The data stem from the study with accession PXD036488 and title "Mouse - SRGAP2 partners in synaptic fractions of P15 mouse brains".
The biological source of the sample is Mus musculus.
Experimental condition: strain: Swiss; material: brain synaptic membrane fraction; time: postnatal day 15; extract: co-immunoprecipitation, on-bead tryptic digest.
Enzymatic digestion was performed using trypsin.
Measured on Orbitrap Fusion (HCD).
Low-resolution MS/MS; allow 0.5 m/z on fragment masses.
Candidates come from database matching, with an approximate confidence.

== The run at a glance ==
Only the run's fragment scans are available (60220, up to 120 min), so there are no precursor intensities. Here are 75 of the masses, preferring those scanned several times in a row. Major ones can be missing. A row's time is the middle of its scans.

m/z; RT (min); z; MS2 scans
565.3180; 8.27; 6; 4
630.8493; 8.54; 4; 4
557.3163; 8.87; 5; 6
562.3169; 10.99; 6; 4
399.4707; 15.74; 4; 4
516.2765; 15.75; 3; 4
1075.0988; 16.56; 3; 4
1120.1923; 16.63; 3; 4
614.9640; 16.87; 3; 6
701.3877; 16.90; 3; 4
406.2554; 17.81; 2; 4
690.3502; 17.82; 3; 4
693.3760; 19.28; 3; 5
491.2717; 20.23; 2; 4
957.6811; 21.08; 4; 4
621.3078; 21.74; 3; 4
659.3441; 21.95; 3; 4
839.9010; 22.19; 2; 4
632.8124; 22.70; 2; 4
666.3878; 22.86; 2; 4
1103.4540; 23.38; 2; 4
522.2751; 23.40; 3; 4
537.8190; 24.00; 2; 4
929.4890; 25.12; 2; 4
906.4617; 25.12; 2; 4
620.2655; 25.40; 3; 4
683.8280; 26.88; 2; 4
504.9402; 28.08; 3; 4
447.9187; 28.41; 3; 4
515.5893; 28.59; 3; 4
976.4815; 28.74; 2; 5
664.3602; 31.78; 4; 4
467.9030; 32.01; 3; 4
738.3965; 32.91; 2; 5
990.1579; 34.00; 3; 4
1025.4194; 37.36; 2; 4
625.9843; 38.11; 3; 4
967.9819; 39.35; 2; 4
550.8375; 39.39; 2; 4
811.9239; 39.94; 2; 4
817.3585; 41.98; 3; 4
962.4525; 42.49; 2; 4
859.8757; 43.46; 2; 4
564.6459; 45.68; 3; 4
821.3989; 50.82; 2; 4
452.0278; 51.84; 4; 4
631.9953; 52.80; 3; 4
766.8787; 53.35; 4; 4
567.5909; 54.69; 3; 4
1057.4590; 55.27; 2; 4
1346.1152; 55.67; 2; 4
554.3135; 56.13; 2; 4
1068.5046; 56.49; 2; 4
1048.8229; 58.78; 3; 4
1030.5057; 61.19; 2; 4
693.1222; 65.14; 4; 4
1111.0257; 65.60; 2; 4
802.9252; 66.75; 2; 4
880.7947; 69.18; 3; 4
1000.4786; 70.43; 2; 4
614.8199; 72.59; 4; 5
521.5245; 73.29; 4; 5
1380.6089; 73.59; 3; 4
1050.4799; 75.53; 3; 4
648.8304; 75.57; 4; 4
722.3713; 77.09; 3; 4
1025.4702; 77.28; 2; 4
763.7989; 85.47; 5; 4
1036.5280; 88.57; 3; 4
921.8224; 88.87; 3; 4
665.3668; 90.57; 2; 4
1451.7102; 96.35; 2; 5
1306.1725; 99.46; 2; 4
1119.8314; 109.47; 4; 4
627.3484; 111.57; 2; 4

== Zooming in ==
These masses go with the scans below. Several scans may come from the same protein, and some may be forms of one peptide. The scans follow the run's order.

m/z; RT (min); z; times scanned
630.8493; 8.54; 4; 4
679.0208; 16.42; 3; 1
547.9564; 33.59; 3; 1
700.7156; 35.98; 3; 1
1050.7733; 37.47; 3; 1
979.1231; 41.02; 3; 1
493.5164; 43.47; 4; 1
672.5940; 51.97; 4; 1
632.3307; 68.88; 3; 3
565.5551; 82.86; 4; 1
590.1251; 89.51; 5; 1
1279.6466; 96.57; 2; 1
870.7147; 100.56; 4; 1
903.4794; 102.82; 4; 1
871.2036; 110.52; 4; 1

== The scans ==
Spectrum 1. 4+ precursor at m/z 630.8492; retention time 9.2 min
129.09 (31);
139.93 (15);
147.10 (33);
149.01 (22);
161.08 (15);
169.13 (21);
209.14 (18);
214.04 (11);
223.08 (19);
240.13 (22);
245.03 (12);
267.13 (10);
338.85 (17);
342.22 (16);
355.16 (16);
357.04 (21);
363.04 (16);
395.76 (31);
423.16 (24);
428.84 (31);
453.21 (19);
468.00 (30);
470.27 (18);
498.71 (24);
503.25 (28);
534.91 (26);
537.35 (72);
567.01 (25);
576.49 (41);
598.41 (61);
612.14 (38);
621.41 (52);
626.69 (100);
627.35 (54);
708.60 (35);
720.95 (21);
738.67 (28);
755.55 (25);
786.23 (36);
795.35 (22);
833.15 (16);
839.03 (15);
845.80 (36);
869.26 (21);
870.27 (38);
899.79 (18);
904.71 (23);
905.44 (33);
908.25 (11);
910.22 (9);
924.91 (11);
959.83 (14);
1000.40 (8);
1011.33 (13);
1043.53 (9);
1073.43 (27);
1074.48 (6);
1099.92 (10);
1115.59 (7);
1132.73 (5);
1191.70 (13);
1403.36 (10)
Candidate peptides: not identified

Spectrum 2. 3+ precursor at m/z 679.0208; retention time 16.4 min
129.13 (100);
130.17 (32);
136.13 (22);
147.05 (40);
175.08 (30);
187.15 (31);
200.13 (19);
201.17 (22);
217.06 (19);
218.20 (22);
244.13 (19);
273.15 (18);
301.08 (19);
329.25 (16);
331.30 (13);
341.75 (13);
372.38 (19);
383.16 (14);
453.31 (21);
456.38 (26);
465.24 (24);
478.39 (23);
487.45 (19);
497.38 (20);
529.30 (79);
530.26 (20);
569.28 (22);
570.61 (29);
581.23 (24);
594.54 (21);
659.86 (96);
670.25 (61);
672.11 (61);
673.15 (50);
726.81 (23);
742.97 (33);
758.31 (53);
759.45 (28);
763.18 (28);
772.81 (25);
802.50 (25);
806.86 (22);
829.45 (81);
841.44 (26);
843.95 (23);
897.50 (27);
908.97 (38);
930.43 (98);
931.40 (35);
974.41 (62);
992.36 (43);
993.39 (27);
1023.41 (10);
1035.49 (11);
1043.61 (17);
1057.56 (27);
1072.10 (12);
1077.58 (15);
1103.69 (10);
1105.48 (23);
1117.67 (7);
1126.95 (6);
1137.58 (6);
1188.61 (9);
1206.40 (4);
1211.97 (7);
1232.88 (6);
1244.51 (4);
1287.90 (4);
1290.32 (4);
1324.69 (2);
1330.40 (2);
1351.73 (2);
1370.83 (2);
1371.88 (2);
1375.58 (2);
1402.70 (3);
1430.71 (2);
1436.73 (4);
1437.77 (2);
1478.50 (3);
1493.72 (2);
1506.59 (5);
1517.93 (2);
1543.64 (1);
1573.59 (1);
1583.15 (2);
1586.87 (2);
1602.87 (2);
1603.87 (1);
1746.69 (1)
Candidate peptides:
1. MLRSESNSSITATQPTLAK [secure]
From: Dystonin (Dst, Q91ZU6)
Annotation:
y1	147.05
y2	218.20
y3	331.30
y5	529.30
y6^2	329.25
y7	758.31
y8	829.45
y9	930.43
y10	1043.61
b3^2	201.17
b8^2	453.31
b9	992.36
b10	1105.48
b11	1206.40
b14	1506.59
b15^2	802.50
y1-H2O	129.13
y2-H2O	200.13
b3-H2O	383.16
b9-H2O	974.41
b16-H2O^2	843.95
a2	217.06
y5 M+1	530.26
y7 M+1	759.45
y9 M+1	931.40
b9 M+1	993.39

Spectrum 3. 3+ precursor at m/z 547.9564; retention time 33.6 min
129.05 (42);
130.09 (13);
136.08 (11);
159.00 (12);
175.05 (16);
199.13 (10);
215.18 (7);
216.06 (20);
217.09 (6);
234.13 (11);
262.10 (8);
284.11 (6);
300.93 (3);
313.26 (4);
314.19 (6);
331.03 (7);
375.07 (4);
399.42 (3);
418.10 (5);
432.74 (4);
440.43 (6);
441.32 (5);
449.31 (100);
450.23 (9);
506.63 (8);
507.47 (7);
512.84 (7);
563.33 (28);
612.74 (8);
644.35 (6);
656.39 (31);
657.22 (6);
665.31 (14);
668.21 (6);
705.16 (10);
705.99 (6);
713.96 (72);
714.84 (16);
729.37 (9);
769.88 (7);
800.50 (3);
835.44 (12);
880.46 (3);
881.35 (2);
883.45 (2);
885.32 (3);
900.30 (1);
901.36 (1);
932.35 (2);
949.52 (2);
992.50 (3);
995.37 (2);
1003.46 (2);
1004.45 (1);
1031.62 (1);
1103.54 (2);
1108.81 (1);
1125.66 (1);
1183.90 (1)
Candidate peptides:
1. SQDSVLDPAERAVVR [secure]
From: Microtubule-actin cross-linking factor 1, isoforms 1/2/3/4 (Macf1, Q9QXZ0)
Annotation:
y1	175.05
y5^2	300.93
y6	729.37
y7	800.50
y8^2	449.31
y9^2	506.63
y10	1125.66
y10^2	563.33
y11^2	612.74
y12^2	656.39
y13^2	713.96
b2	216.06
b3	331.03
b4	418.10
y8-NH3	880.46
b2-NH3	199.13
b3-NH3	314.19
y13-H2O^2 or y13-NH3^2	705.16
y8-NH3 M+1	881.35

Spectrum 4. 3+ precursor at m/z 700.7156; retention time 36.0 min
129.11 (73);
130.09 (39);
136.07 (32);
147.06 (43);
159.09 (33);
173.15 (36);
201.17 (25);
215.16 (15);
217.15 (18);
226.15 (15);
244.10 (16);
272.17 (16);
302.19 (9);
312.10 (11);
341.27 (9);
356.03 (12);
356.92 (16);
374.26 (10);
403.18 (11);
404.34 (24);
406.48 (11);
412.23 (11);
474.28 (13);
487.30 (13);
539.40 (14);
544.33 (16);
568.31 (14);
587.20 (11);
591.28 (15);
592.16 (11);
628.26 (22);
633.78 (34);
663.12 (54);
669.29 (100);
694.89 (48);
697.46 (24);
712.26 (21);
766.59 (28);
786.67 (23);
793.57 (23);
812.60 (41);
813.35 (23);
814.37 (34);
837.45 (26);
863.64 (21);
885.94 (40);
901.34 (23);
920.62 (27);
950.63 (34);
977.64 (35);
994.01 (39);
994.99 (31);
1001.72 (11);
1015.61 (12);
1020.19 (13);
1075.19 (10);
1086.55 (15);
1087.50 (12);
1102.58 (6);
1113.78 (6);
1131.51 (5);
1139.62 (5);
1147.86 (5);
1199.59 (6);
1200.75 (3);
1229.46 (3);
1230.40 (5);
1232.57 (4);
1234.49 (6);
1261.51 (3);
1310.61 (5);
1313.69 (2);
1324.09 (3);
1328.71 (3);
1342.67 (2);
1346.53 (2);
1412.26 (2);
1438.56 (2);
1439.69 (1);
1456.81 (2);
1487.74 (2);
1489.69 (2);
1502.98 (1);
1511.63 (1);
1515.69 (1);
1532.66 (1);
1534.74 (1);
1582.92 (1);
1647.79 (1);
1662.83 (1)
Candidate peptides:
1. LSEGEKEQISEQLRVLNK [secure]
From: Microtubule-actin cross-linking factor 1, isoforms 1/2/3/4 (Macf1, Q9QXZ0)
Annotation:
y1	147.06
y3	374.26
y9	1086.55
y10	1199.59
y12	1456.81
y15^2	885.94
y16^2	950.63
y17^2	994.01
y17^3	663.12
b2	201.17
b8	901.34
b11	1230.40
b14^2	814.37
b16^2	920.62
b17^2	977.64
y1-H2O	129.11
y2-NH3	244.10
y11-NH3	1310.61
b3-H2O	312.10
a2	173.15
a3	302.19
y15^3 or y10-H2O^2	591.28
p-H2O^3	694.89
y9 M+1	1087.50
y10 M+1	1200.75

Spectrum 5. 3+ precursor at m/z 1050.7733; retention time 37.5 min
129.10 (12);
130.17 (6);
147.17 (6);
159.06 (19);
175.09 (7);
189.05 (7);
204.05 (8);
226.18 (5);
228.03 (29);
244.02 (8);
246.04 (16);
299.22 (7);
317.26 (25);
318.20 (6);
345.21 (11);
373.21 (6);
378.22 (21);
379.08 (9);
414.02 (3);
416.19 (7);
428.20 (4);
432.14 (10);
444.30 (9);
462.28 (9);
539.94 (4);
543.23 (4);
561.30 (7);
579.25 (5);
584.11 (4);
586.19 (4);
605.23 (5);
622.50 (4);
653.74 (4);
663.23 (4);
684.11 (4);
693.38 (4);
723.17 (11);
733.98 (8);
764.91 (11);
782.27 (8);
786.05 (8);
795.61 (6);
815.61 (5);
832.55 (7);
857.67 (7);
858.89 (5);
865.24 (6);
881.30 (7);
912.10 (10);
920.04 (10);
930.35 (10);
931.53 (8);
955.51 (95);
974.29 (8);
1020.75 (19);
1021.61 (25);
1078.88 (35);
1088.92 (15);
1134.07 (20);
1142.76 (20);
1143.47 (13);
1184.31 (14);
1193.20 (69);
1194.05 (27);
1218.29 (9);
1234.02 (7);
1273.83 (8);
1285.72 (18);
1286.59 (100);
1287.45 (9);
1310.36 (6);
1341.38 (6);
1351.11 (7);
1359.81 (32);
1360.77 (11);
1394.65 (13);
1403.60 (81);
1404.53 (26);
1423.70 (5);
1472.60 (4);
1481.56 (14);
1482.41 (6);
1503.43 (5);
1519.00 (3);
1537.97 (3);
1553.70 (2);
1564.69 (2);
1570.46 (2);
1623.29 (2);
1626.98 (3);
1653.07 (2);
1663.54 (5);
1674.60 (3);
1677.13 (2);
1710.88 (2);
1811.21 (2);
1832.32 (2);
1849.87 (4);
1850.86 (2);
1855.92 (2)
Candidate peptides:
1. STGVSFWTQDSDEN(deam)EQERQSDTEDGSSK [uncertain]
2. STGVSFWTQDSDENEQ(deam)ERQSDTEDGSSK [outside chance]
3. STGVSFWTQ(deam)DSDENEQERQSDTEDGSSK [outside chance]
4. STGVSFWTQDSDENEQERQ(deam)SDTEDGSSK [outside chance]
From: Protein phosphatase 1 regulatory subunit 12A (Ppp1r12a, Q9DBR7)
Annotation for the leading candidate:
y1	147.17
y4	378.22
y7	723.17
y13^2	733.98
y18^2	1021.61
y19^2	1078.88
y20^2	1142.76
y21^2	1193.20
y22^2	1286.59
y23^2	1359.81
y24^2	1403.60
y26^2	1481.56
b2	189.05
b3	246.04
b4	345.21
b5	432.14
b6	579.25
y1-H2O	129.10
y20-H2O^2	1134.07
y23-H2O^2	1351.11
y24-H2O^2	1394.65
y26-H2O^2	1472.60
b3-H2O	228.03
b6-H2O	561.30
Imm-W	159.06

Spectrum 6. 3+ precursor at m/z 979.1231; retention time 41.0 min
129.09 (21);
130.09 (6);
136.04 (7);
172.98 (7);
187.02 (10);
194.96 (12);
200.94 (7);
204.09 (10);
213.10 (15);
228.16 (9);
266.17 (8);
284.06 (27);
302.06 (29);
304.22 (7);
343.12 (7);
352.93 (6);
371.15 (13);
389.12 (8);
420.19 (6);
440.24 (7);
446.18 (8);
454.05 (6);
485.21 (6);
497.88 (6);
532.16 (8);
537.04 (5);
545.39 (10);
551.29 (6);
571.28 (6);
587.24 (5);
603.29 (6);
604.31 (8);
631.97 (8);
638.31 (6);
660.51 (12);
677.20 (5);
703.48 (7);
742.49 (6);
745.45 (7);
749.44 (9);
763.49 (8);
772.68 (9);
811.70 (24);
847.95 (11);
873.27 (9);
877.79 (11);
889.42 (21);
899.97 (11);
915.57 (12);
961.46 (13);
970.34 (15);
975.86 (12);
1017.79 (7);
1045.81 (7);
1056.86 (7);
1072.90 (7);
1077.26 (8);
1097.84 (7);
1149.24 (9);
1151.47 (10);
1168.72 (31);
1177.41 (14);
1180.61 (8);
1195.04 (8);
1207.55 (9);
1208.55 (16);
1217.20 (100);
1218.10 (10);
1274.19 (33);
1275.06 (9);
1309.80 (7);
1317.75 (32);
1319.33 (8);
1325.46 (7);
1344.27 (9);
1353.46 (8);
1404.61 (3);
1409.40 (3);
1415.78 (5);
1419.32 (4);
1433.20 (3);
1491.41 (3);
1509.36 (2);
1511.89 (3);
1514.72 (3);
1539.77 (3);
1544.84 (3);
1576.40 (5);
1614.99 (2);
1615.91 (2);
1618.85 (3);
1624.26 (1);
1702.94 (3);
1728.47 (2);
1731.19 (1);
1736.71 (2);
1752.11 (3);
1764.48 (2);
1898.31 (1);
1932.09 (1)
Candidate peptides:
1. (ac)-TSASNPPAFRLETSDGDEEGSAEVNKGK [secure]
From: Transient receptor potential cation channel subfamily V member 2 (Trpv2, Q9WTR1)
Annotation:
y2	204.09
y4	446.18
y5	545.39
y7	745.45
y9	889.42
y12^2	631.97
y13^2	660.51
y22^2	1168.72
y23^2	1217.20
y24^2	1274.19
y25^2	1317.75
b3	302.06
b4	389.12
y1-H2O	129.09
y2-NH3	187.02
y26-H2O^2	1344.27
b2-H2O	213.10
b3-H2O	284.06
b4-H2O	371.15
b5-H2O	485.21
b14-H2O^2	742.49
y16^2 or y23^3	811.70
y23-NH3^2 or y23-H2O^2	1208.55

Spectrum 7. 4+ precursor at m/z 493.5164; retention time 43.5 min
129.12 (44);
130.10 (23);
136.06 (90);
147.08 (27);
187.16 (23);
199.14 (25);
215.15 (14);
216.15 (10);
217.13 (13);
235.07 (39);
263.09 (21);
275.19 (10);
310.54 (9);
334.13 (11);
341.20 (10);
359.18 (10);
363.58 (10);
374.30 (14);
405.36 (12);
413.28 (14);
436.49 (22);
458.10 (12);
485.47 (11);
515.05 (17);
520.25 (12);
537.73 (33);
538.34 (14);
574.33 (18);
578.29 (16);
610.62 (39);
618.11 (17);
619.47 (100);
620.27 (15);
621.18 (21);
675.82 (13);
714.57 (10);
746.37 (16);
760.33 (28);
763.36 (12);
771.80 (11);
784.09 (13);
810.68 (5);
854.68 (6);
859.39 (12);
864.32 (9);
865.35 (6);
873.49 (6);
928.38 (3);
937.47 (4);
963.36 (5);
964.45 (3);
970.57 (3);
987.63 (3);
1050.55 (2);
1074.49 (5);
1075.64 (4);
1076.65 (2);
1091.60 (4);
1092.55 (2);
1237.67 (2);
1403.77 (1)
Candidate peptides:
1. YVAADTLYSQIKEDVKK [secure]
From: Dystonin (Dst, Q91ZU6)
Annotation:
y1	147.08
y2	275.19
y3	374.30
y6	746.37
y7	859.39
y8	987.63
y9	1074.49
y9^2	537.73
y10	1237.67
y10^2	619.47
y10^3	413.28
y11^2	675.82
y13^2	784.09
b2	263.09
b3	334.13
b5	520.25
b6	621.18
y1-H2O	129.12
y8-NH3	970.57
y8-H2O^2	485.47
a2	235.07
Imm-Y	136.06
y9 M+1	1075.64

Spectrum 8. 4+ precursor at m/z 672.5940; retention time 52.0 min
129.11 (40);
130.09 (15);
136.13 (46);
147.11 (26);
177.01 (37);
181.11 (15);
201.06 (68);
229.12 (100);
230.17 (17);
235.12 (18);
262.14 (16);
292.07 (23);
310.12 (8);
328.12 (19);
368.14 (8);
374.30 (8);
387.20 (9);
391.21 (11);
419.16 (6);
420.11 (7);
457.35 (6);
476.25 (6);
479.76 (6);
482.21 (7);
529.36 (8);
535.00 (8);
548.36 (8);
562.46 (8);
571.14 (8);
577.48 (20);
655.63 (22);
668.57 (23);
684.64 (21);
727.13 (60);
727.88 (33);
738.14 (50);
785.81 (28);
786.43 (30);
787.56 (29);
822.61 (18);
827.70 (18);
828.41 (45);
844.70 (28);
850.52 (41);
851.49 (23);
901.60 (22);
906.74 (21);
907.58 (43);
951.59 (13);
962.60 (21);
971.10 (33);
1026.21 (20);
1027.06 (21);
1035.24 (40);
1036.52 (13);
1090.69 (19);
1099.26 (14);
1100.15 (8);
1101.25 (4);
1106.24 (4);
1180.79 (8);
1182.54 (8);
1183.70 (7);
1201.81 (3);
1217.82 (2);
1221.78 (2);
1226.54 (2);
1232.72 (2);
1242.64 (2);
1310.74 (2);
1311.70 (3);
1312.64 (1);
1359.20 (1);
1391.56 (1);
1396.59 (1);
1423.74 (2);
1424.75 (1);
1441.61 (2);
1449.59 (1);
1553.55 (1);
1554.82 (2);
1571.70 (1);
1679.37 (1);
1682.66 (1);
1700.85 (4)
Candidate peptides:
1. VEVYQQQIEMEKLNHQGELMLK [secure]
From: Microtubule-actin cross-linking factor 1, isoforms 1/2/3/4 (Macf1, Q9QXZ0)
Annotation:
y1	147.11
y3	391.21
y10	1182.54
y11	1310.74
y11^2	655.63
y13^2	785.81
y14^2	850.52
y15^2	906.74
y16^2	971.10
y17^2	1035.24
y18^2	1099.26
y19^2	1180.79
b2	229.12
b3	328.12
y1-H2O	129.11
y17-H2O^2	1026.21
a2	201.06
b3-H2O or b5^2	310.12
Imm-Y	136.13

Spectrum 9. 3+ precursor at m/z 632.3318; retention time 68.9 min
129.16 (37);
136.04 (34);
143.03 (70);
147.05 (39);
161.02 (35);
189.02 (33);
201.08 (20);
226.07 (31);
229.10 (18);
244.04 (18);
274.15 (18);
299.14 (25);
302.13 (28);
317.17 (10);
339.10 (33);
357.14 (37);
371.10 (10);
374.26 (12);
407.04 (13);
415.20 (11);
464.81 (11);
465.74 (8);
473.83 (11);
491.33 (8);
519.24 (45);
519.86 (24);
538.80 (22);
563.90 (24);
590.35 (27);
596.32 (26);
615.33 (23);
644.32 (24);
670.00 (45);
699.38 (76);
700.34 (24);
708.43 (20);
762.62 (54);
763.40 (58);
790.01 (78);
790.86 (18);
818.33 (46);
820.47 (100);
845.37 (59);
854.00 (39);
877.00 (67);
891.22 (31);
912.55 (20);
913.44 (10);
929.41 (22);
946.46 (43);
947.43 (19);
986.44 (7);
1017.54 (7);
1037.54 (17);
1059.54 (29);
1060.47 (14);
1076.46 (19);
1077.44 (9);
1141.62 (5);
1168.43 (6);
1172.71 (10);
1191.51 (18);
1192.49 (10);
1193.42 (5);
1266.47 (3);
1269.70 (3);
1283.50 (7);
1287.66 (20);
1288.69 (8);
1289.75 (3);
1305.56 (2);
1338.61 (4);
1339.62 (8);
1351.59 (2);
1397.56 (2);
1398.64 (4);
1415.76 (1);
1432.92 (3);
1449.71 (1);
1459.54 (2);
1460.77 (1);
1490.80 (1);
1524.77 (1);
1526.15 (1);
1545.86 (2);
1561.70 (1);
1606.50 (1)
Candidate peptides:
1. STQYQDLLQDLSEKVK [secure]
From: Microtubule-actin cross-linking factor 1, isoforms 1/2/3/4 (Macf1, Q9QXZ0)
Annotation:
y1	147.05
y3	374.26
y5	590.35
y7	818.33
y8	946.46
y8^2	473.83
y9	1059.54
y10	1172.71
y11	1287.66
y12	1415.76
y12^2	708.43
y13^2	790.01
y14^2	854.00
b2	189.02
b3	317.17
b11	1305.56
y2-NH3	229.10
y8-NH3	929.41
y8-H2O^2	464.81
y11-H2O	1269.70
y12-NH3	1398.64
b3-H2O	299.14
a2	161.02
y11^2 or b11-H2O^2	644.32
Imm-Y	136.04
y8 M+1	947.43
y9 M+1	1060.47
y11 M+1	1288.69

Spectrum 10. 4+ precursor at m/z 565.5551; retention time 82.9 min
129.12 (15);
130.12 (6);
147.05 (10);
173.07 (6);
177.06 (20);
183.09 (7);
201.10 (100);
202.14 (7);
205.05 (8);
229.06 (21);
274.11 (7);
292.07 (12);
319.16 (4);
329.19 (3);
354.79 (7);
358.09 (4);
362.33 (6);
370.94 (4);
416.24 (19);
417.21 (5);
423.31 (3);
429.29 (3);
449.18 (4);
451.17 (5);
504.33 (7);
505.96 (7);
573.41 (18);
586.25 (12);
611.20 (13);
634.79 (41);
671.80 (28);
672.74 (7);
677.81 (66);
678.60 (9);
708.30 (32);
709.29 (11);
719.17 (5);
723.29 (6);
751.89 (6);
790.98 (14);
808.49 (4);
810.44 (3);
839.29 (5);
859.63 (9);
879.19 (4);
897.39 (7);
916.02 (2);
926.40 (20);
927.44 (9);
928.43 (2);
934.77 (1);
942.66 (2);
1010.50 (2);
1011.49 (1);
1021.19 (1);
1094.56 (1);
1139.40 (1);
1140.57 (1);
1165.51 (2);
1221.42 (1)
Candidate peptides:
1. DLEALHSLLKEISSHGLPGDK [secure]
From: Dystonin (Dst, Q91ZU6)
Annotation:
y1	147.05
y3	319.16
y4	416.24
y6	586.25
y7	723.29
y7^2	362.33
y8	810.44
y9	897.39
y10	1010.50
y10^2	505.96
y12^3	423.31
y15^2	790.98
y16^2	859.63
y16^3	573.41
y17^3	611.20
y19^3	677.81
b2	229.06
b3	358.09
b4	429.29
y1-H2O	129.12
y19-H2O^3	671.80
a2	201.10
y12^2 or y18^3	634.79
y4 M+1	417.21
y10 M+1	1011.49

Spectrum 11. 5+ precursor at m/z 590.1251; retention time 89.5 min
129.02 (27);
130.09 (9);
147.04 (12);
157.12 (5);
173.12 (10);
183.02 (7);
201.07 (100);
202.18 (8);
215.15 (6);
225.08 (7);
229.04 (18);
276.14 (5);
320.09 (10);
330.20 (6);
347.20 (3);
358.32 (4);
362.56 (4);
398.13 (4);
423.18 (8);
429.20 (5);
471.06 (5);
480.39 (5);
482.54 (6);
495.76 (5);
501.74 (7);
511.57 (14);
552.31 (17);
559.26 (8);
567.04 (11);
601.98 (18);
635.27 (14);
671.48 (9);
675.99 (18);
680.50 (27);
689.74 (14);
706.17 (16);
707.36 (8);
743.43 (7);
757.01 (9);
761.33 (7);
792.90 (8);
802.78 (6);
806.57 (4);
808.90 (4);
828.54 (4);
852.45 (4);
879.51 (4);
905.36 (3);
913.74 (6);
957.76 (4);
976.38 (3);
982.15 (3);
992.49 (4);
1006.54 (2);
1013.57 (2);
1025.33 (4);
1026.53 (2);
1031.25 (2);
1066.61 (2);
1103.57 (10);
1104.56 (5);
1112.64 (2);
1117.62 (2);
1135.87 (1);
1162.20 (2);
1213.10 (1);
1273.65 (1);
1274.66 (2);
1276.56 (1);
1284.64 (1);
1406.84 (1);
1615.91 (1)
Relative to scan 10, this peptide measures about 687.40 Da heavier. Shared peaks include scan 10's b2, b4 and y1. Moved by the same mass: that scan's y3 to 1006.54 (y9 here), y4 to 1103.57 (y10 here), y6 to 1273.65 (y12 here).
Candidate peptides:
1. DLEALHSLLKEISSHGLPGDKALVFEK [secure]
From: Dystonin (Dst, Q91ZU6)
Annotation:
y1	147.04
y2	276.14
y3	423.18
y5	635.27
y9	1006.54
y10	1103.57
y10^2	552.31
y12	1273.65
y15^2	792.90
y21^3	757.01
b2	229.04
b4	429.20
b8	879.51
b9	992.49
y1-H2O	129.02
b15-H2O^2	828.54
a2	201.07
a3	330.20
y13^2 or y6	706.17
y10 M+1	1104.56

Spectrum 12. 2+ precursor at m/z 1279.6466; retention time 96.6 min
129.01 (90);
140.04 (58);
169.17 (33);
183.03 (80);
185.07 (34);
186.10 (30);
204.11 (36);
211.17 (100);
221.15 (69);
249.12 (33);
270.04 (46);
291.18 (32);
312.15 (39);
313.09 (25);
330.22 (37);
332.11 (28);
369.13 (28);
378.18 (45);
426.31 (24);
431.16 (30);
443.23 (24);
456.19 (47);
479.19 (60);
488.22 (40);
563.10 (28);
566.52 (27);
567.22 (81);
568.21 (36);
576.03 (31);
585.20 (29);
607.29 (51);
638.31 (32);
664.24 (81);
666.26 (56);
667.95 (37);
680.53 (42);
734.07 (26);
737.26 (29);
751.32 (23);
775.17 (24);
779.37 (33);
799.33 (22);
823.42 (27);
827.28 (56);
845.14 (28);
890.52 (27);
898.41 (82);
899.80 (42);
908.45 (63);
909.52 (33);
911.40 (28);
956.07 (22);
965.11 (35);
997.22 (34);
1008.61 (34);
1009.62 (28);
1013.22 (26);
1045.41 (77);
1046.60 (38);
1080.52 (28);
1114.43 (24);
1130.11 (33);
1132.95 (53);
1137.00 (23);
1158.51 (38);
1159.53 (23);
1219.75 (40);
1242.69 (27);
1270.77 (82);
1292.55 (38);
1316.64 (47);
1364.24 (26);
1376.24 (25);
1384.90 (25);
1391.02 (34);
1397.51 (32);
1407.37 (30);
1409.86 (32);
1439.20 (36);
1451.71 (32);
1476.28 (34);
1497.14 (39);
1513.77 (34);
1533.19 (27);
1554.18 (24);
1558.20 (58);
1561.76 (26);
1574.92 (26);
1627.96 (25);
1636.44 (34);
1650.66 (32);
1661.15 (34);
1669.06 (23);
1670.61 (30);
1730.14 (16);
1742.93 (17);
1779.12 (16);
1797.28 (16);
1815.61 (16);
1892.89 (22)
Candidate peptides:
1. (pyro)-QIVKDVLEGYNGTIFAYGQTSSGK [secure]
From: Kinesin heavy chain isoform 5C (Kif5c, P28738)
Annotation:
y2	204.11
y3	291.18
y4	378.18
y5	479.19
y6	607.29
y7	664.24
y8	827.28
y9	898.41
y10	1045.41
y11	1158.51
y13	1316.64
y16	1650.66
y18	1892.89
b5	567.22
b6	666.26
b7	779.37
b8	908.45
b11	1242.69
b14	1513.77
y1-H2O	129.01
a6	638.31
a7	751.32
b8-H2O or y17^2	890.52
p-H2O^2	1270.77
b5 M+1	568.21
b8 M+1	909.52
y10 M+1	1046.60
y11 M+1	1159.53

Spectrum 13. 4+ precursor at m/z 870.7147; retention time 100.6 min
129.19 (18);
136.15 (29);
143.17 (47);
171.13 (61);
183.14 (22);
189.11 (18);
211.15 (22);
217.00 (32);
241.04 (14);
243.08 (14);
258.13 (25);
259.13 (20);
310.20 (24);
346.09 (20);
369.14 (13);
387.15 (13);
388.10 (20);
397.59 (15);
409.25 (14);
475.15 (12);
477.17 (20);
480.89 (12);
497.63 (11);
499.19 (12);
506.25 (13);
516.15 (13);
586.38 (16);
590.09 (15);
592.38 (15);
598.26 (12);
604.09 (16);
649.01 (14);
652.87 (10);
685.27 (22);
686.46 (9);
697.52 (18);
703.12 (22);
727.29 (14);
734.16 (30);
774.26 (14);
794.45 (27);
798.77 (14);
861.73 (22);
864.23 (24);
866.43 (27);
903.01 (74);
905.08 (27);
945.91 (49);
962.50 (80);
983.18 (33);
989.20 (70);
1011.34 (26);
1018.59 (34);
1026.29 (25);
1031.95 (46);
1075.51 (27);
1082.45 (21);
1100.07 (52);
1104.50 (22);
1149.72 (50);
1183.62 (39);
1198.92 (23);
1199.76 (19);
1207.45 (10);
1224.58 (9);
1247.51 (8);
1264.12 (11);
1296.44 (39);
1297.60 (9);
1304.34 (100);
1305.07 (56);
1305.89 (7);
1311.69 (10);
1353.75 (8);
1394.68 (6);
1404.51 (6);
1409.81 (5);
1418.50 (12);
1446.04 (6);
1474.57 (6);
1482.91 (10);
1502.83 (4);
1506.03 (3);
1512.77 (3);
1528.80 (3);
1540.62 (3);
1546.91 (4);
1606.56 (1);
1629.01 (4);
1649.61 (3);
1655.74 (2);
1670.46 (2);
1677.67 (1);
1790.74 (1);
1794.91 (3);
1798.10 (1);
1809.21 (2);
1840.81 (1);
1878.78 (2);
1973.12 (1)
Candidate peptides:
1. VASEEEEVPLVVYLKENAALLTANGLHLSQSR [secure]
From: Synaptopodin (Synpo, Q8CC35)
Annotation:
y4	477.17
y6	727.29
y9^2	506.25
y10	1082.45
y11	1183.62
y12^2	649.01
y13	1409.81
y17	1794.91
y18^2	962.50
y19^2	1018.59
y20^2	1100.07
y20^3	734.16
y21^2	1149.72
y24^2	1304.34
y25^2	1353.75
y25^3	903.01
y26^2	1418.50
y26^3	945.91
y27^2	1482.91
y27^3	989.20
y28^3	1031.95
b2	171.13
b3	258.13
b4	387.15
b5	516.15
b7	774.26
b27^2	1446.04
b4-H2O	369.14
b25-H2O^2	1311.69
a2	143.17
p-H2O^4	866.43
Imm-Y	136.15

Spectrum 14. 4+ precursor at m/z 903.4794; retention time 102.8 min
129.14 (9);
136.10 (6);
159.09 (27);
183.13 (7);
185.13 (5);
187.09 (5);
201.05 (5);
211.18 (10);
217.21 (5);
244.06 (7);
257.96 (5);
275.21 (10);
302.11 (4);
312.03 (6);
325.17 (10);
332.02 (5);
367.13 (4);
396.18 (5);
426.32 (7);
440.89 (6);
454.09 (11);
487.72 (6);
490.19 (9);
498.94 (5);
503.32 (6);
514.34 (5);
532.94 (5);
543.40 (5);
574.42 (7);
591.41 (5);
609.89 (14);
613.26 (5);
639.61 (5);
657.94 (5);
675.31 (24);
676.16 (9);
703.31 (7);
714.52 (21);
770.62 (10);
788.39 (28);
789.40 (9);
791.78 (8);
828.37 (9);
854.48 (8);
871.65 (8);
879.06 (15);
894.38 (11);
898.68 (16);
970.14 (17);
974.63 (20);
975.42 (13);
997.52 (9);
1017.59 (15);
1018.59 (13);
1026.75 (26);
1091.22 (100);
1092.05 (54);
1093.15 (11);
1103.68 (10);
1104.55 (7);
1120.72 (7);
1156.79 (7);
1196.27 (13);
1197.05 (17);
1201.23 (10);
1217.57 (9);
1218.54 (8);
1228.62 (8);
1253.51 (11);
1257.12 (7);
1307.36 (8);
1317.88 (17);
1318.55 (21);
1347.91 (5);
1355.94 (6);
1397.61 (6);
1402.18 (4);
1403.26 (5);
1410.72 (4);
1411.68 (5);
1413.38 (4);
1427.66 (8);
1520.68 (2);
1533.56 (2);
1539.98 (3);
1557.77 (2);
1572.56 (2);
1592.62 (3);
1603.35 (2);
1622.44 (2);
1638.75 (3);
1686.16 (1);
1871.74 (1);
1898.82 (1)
Candidate peptides:
1. NRQLEGISVVAQEFHETLEPLNEWLTAVEKK picked at isotope +3 [probable]
2. NRQLEGISVVAQEFHETLEPLN(deam)EWLTAVEKK picked at isotope +2 [outside chance]
From: Dystonin (Dst, Q91ZU6)
Annotation for the leading candidate:
y2	275.21
y4	503.32
y5	574.42
y6	675.31
y7	788.39
y8	974.63
y8^2	487.72
y9	1103.68
y10	1217.57
y12	1427.66
y12^2	714.52
y23^2	1355.94
b2^2	136.10
b9	997.52
b17^2	970.14
b18^2	1026.75
b19^2	1091.22
b21^2	1196.27
b22^2	1253.51
b23^2	1317.88
b23^3	879.06
y1-H2O	129.14
b18-H2O^2	1017.59
Imm-W	159.09
y6 M+1	676.16
y7 M+1	789.40
y9 M+1	1104.55
y10 M+1	1218.54

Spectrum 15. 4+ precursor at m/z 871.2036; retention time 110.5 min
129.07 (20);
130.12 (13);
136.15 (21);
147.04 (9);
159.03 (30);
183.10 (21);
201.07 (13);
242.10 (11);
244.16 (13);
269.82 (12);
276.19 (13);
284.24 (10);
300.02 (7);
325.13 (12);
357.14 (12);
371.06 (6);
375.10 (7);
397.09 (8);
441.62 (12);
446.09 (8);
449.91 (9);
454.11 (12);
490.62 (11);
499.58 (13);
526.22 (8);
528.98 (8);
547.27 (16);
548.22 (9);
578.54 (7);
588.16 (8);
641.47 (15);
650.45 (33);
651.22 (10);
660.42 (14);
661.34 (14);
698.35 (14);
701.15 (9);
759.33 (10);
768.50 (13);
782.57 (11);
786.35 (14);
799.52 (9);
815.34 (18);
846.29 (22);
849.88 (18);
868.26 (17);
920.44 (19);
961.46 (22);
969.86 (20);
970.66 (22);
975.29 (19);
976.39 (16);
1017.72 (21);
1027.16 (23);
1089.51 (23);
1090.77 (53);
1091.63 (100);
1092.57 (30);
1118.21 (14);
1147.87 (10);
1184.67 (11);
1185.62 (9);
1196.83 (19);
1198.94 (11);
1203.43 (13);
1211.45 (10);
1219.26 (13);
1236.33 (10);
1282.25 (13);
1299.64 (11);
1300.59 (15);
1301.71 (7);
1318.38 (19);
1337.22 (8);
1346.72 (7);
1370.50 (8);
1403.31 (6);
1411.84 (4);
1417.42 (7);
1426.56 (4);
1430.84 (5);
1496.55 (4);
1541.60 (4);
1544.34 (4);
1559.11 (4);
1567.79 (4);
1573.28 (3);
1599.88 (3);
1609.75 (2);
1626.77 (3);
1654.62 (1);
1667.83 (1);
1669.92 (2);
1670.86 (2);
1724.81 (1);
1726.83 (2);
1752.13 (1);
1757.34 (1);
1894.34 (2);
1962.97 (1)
Candidate peptides:
1. NRQLEGISVVAQEFHETLEPLNEWLTAVEK picked at isotope +2 [probable]
2. NRQLEGISVVAQ(deam)EFHETLEPLNEWLTAVEK picked at isotope +1 [outside chance]
From: Dystonin (Dst, Q91ZU6)
Annotation for the leading candidate:
y1	147.04
y2	276.19
y3	375.10
y4	446.09
y5	547.27
y6	660.42
y7	846.29
y8	975.29
y9	1089.51
y11	1299.64
y11^2	650.45
b2^2	136.15
b6	698.35
b8^2	449.91
b9^2	499.58
b14^2	786.35
b17^2	969.86
b19^2	1090.77
y1-H2O	129.07
y3-H2O	357.14
b18-H2O^2	1017.72
b27-H2O^2	1544.34
a3	371.06
Imm-W	159.03

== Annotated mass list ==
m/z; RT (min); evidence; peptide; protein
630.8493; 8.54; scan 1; unassigned; -
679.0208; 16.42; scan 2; MLRSESNSSITATQPTLAK; Dst
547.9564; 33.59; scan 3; SQDSVLDPAERAVVR; Macf1
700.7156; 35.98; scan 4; LSEGEKEQISEQLRVLNK; Macf1
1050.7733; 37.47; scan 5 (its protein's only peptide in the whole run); STGVSFWTQDSDEN(deam)EQERQSDTEDGSSK (site uncertain); Ppp1r12a (rests on one peptide)
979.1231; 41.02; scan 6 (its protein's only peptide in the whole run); (ac)-TSASNPPAFRLETSDGDEEGSAEVNKGK; Trpv2 (rests on one peptide)
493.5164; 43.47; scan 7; YVAADTLYSQIKEDVKK; Dst
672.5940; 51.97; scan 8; VEVYQQQIEMEKLNHQGELMLK; Macf1
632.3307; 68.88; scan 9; STQYQDLLQDLSEKVK; Macf1
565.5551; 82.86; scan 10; DLEALHSLLKEISSHGLPGDK; Dst
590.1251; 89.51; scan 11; DLEALHSLLKEISSHGLPGDKALVFEK; Dst
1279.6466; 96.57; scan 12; (pyro)-QIVKDVLEGYNGTIFAYGQTSSGK; Kif5c
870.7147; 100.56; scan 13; VASEEEEVPLVVYLKENAALLTANGLHLSQSR; Synpo
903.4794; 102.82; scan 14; NRQLEGISVVAQEFHETLEPLNEWLTAVEKK picked at isotope +3; Dst
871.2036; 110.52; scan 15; NRQLEGISVVAQEFHETLEPLNEWLTAVEK picked at isotope +2; Dst

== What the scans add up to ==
- Scans 2, 7, 10, 11, 14 and 15: 6 peptides of Dystonin (Dst, Q91ZU6). These scans cover residues 4250-4276, 5424-5454, 5841-5857 and 7181-7199 of its 7393 residues.
- Scans 3, 4, 8 and 9: 4 peptides of Microtubule-actin cross-linking factor 1, isoforms 1/2/3/4 (Macf1, Q9QXZ0). These scans cover residues 57-71, 1499-1516, 4649-4664 and 6117-6138 of its 7354 residues.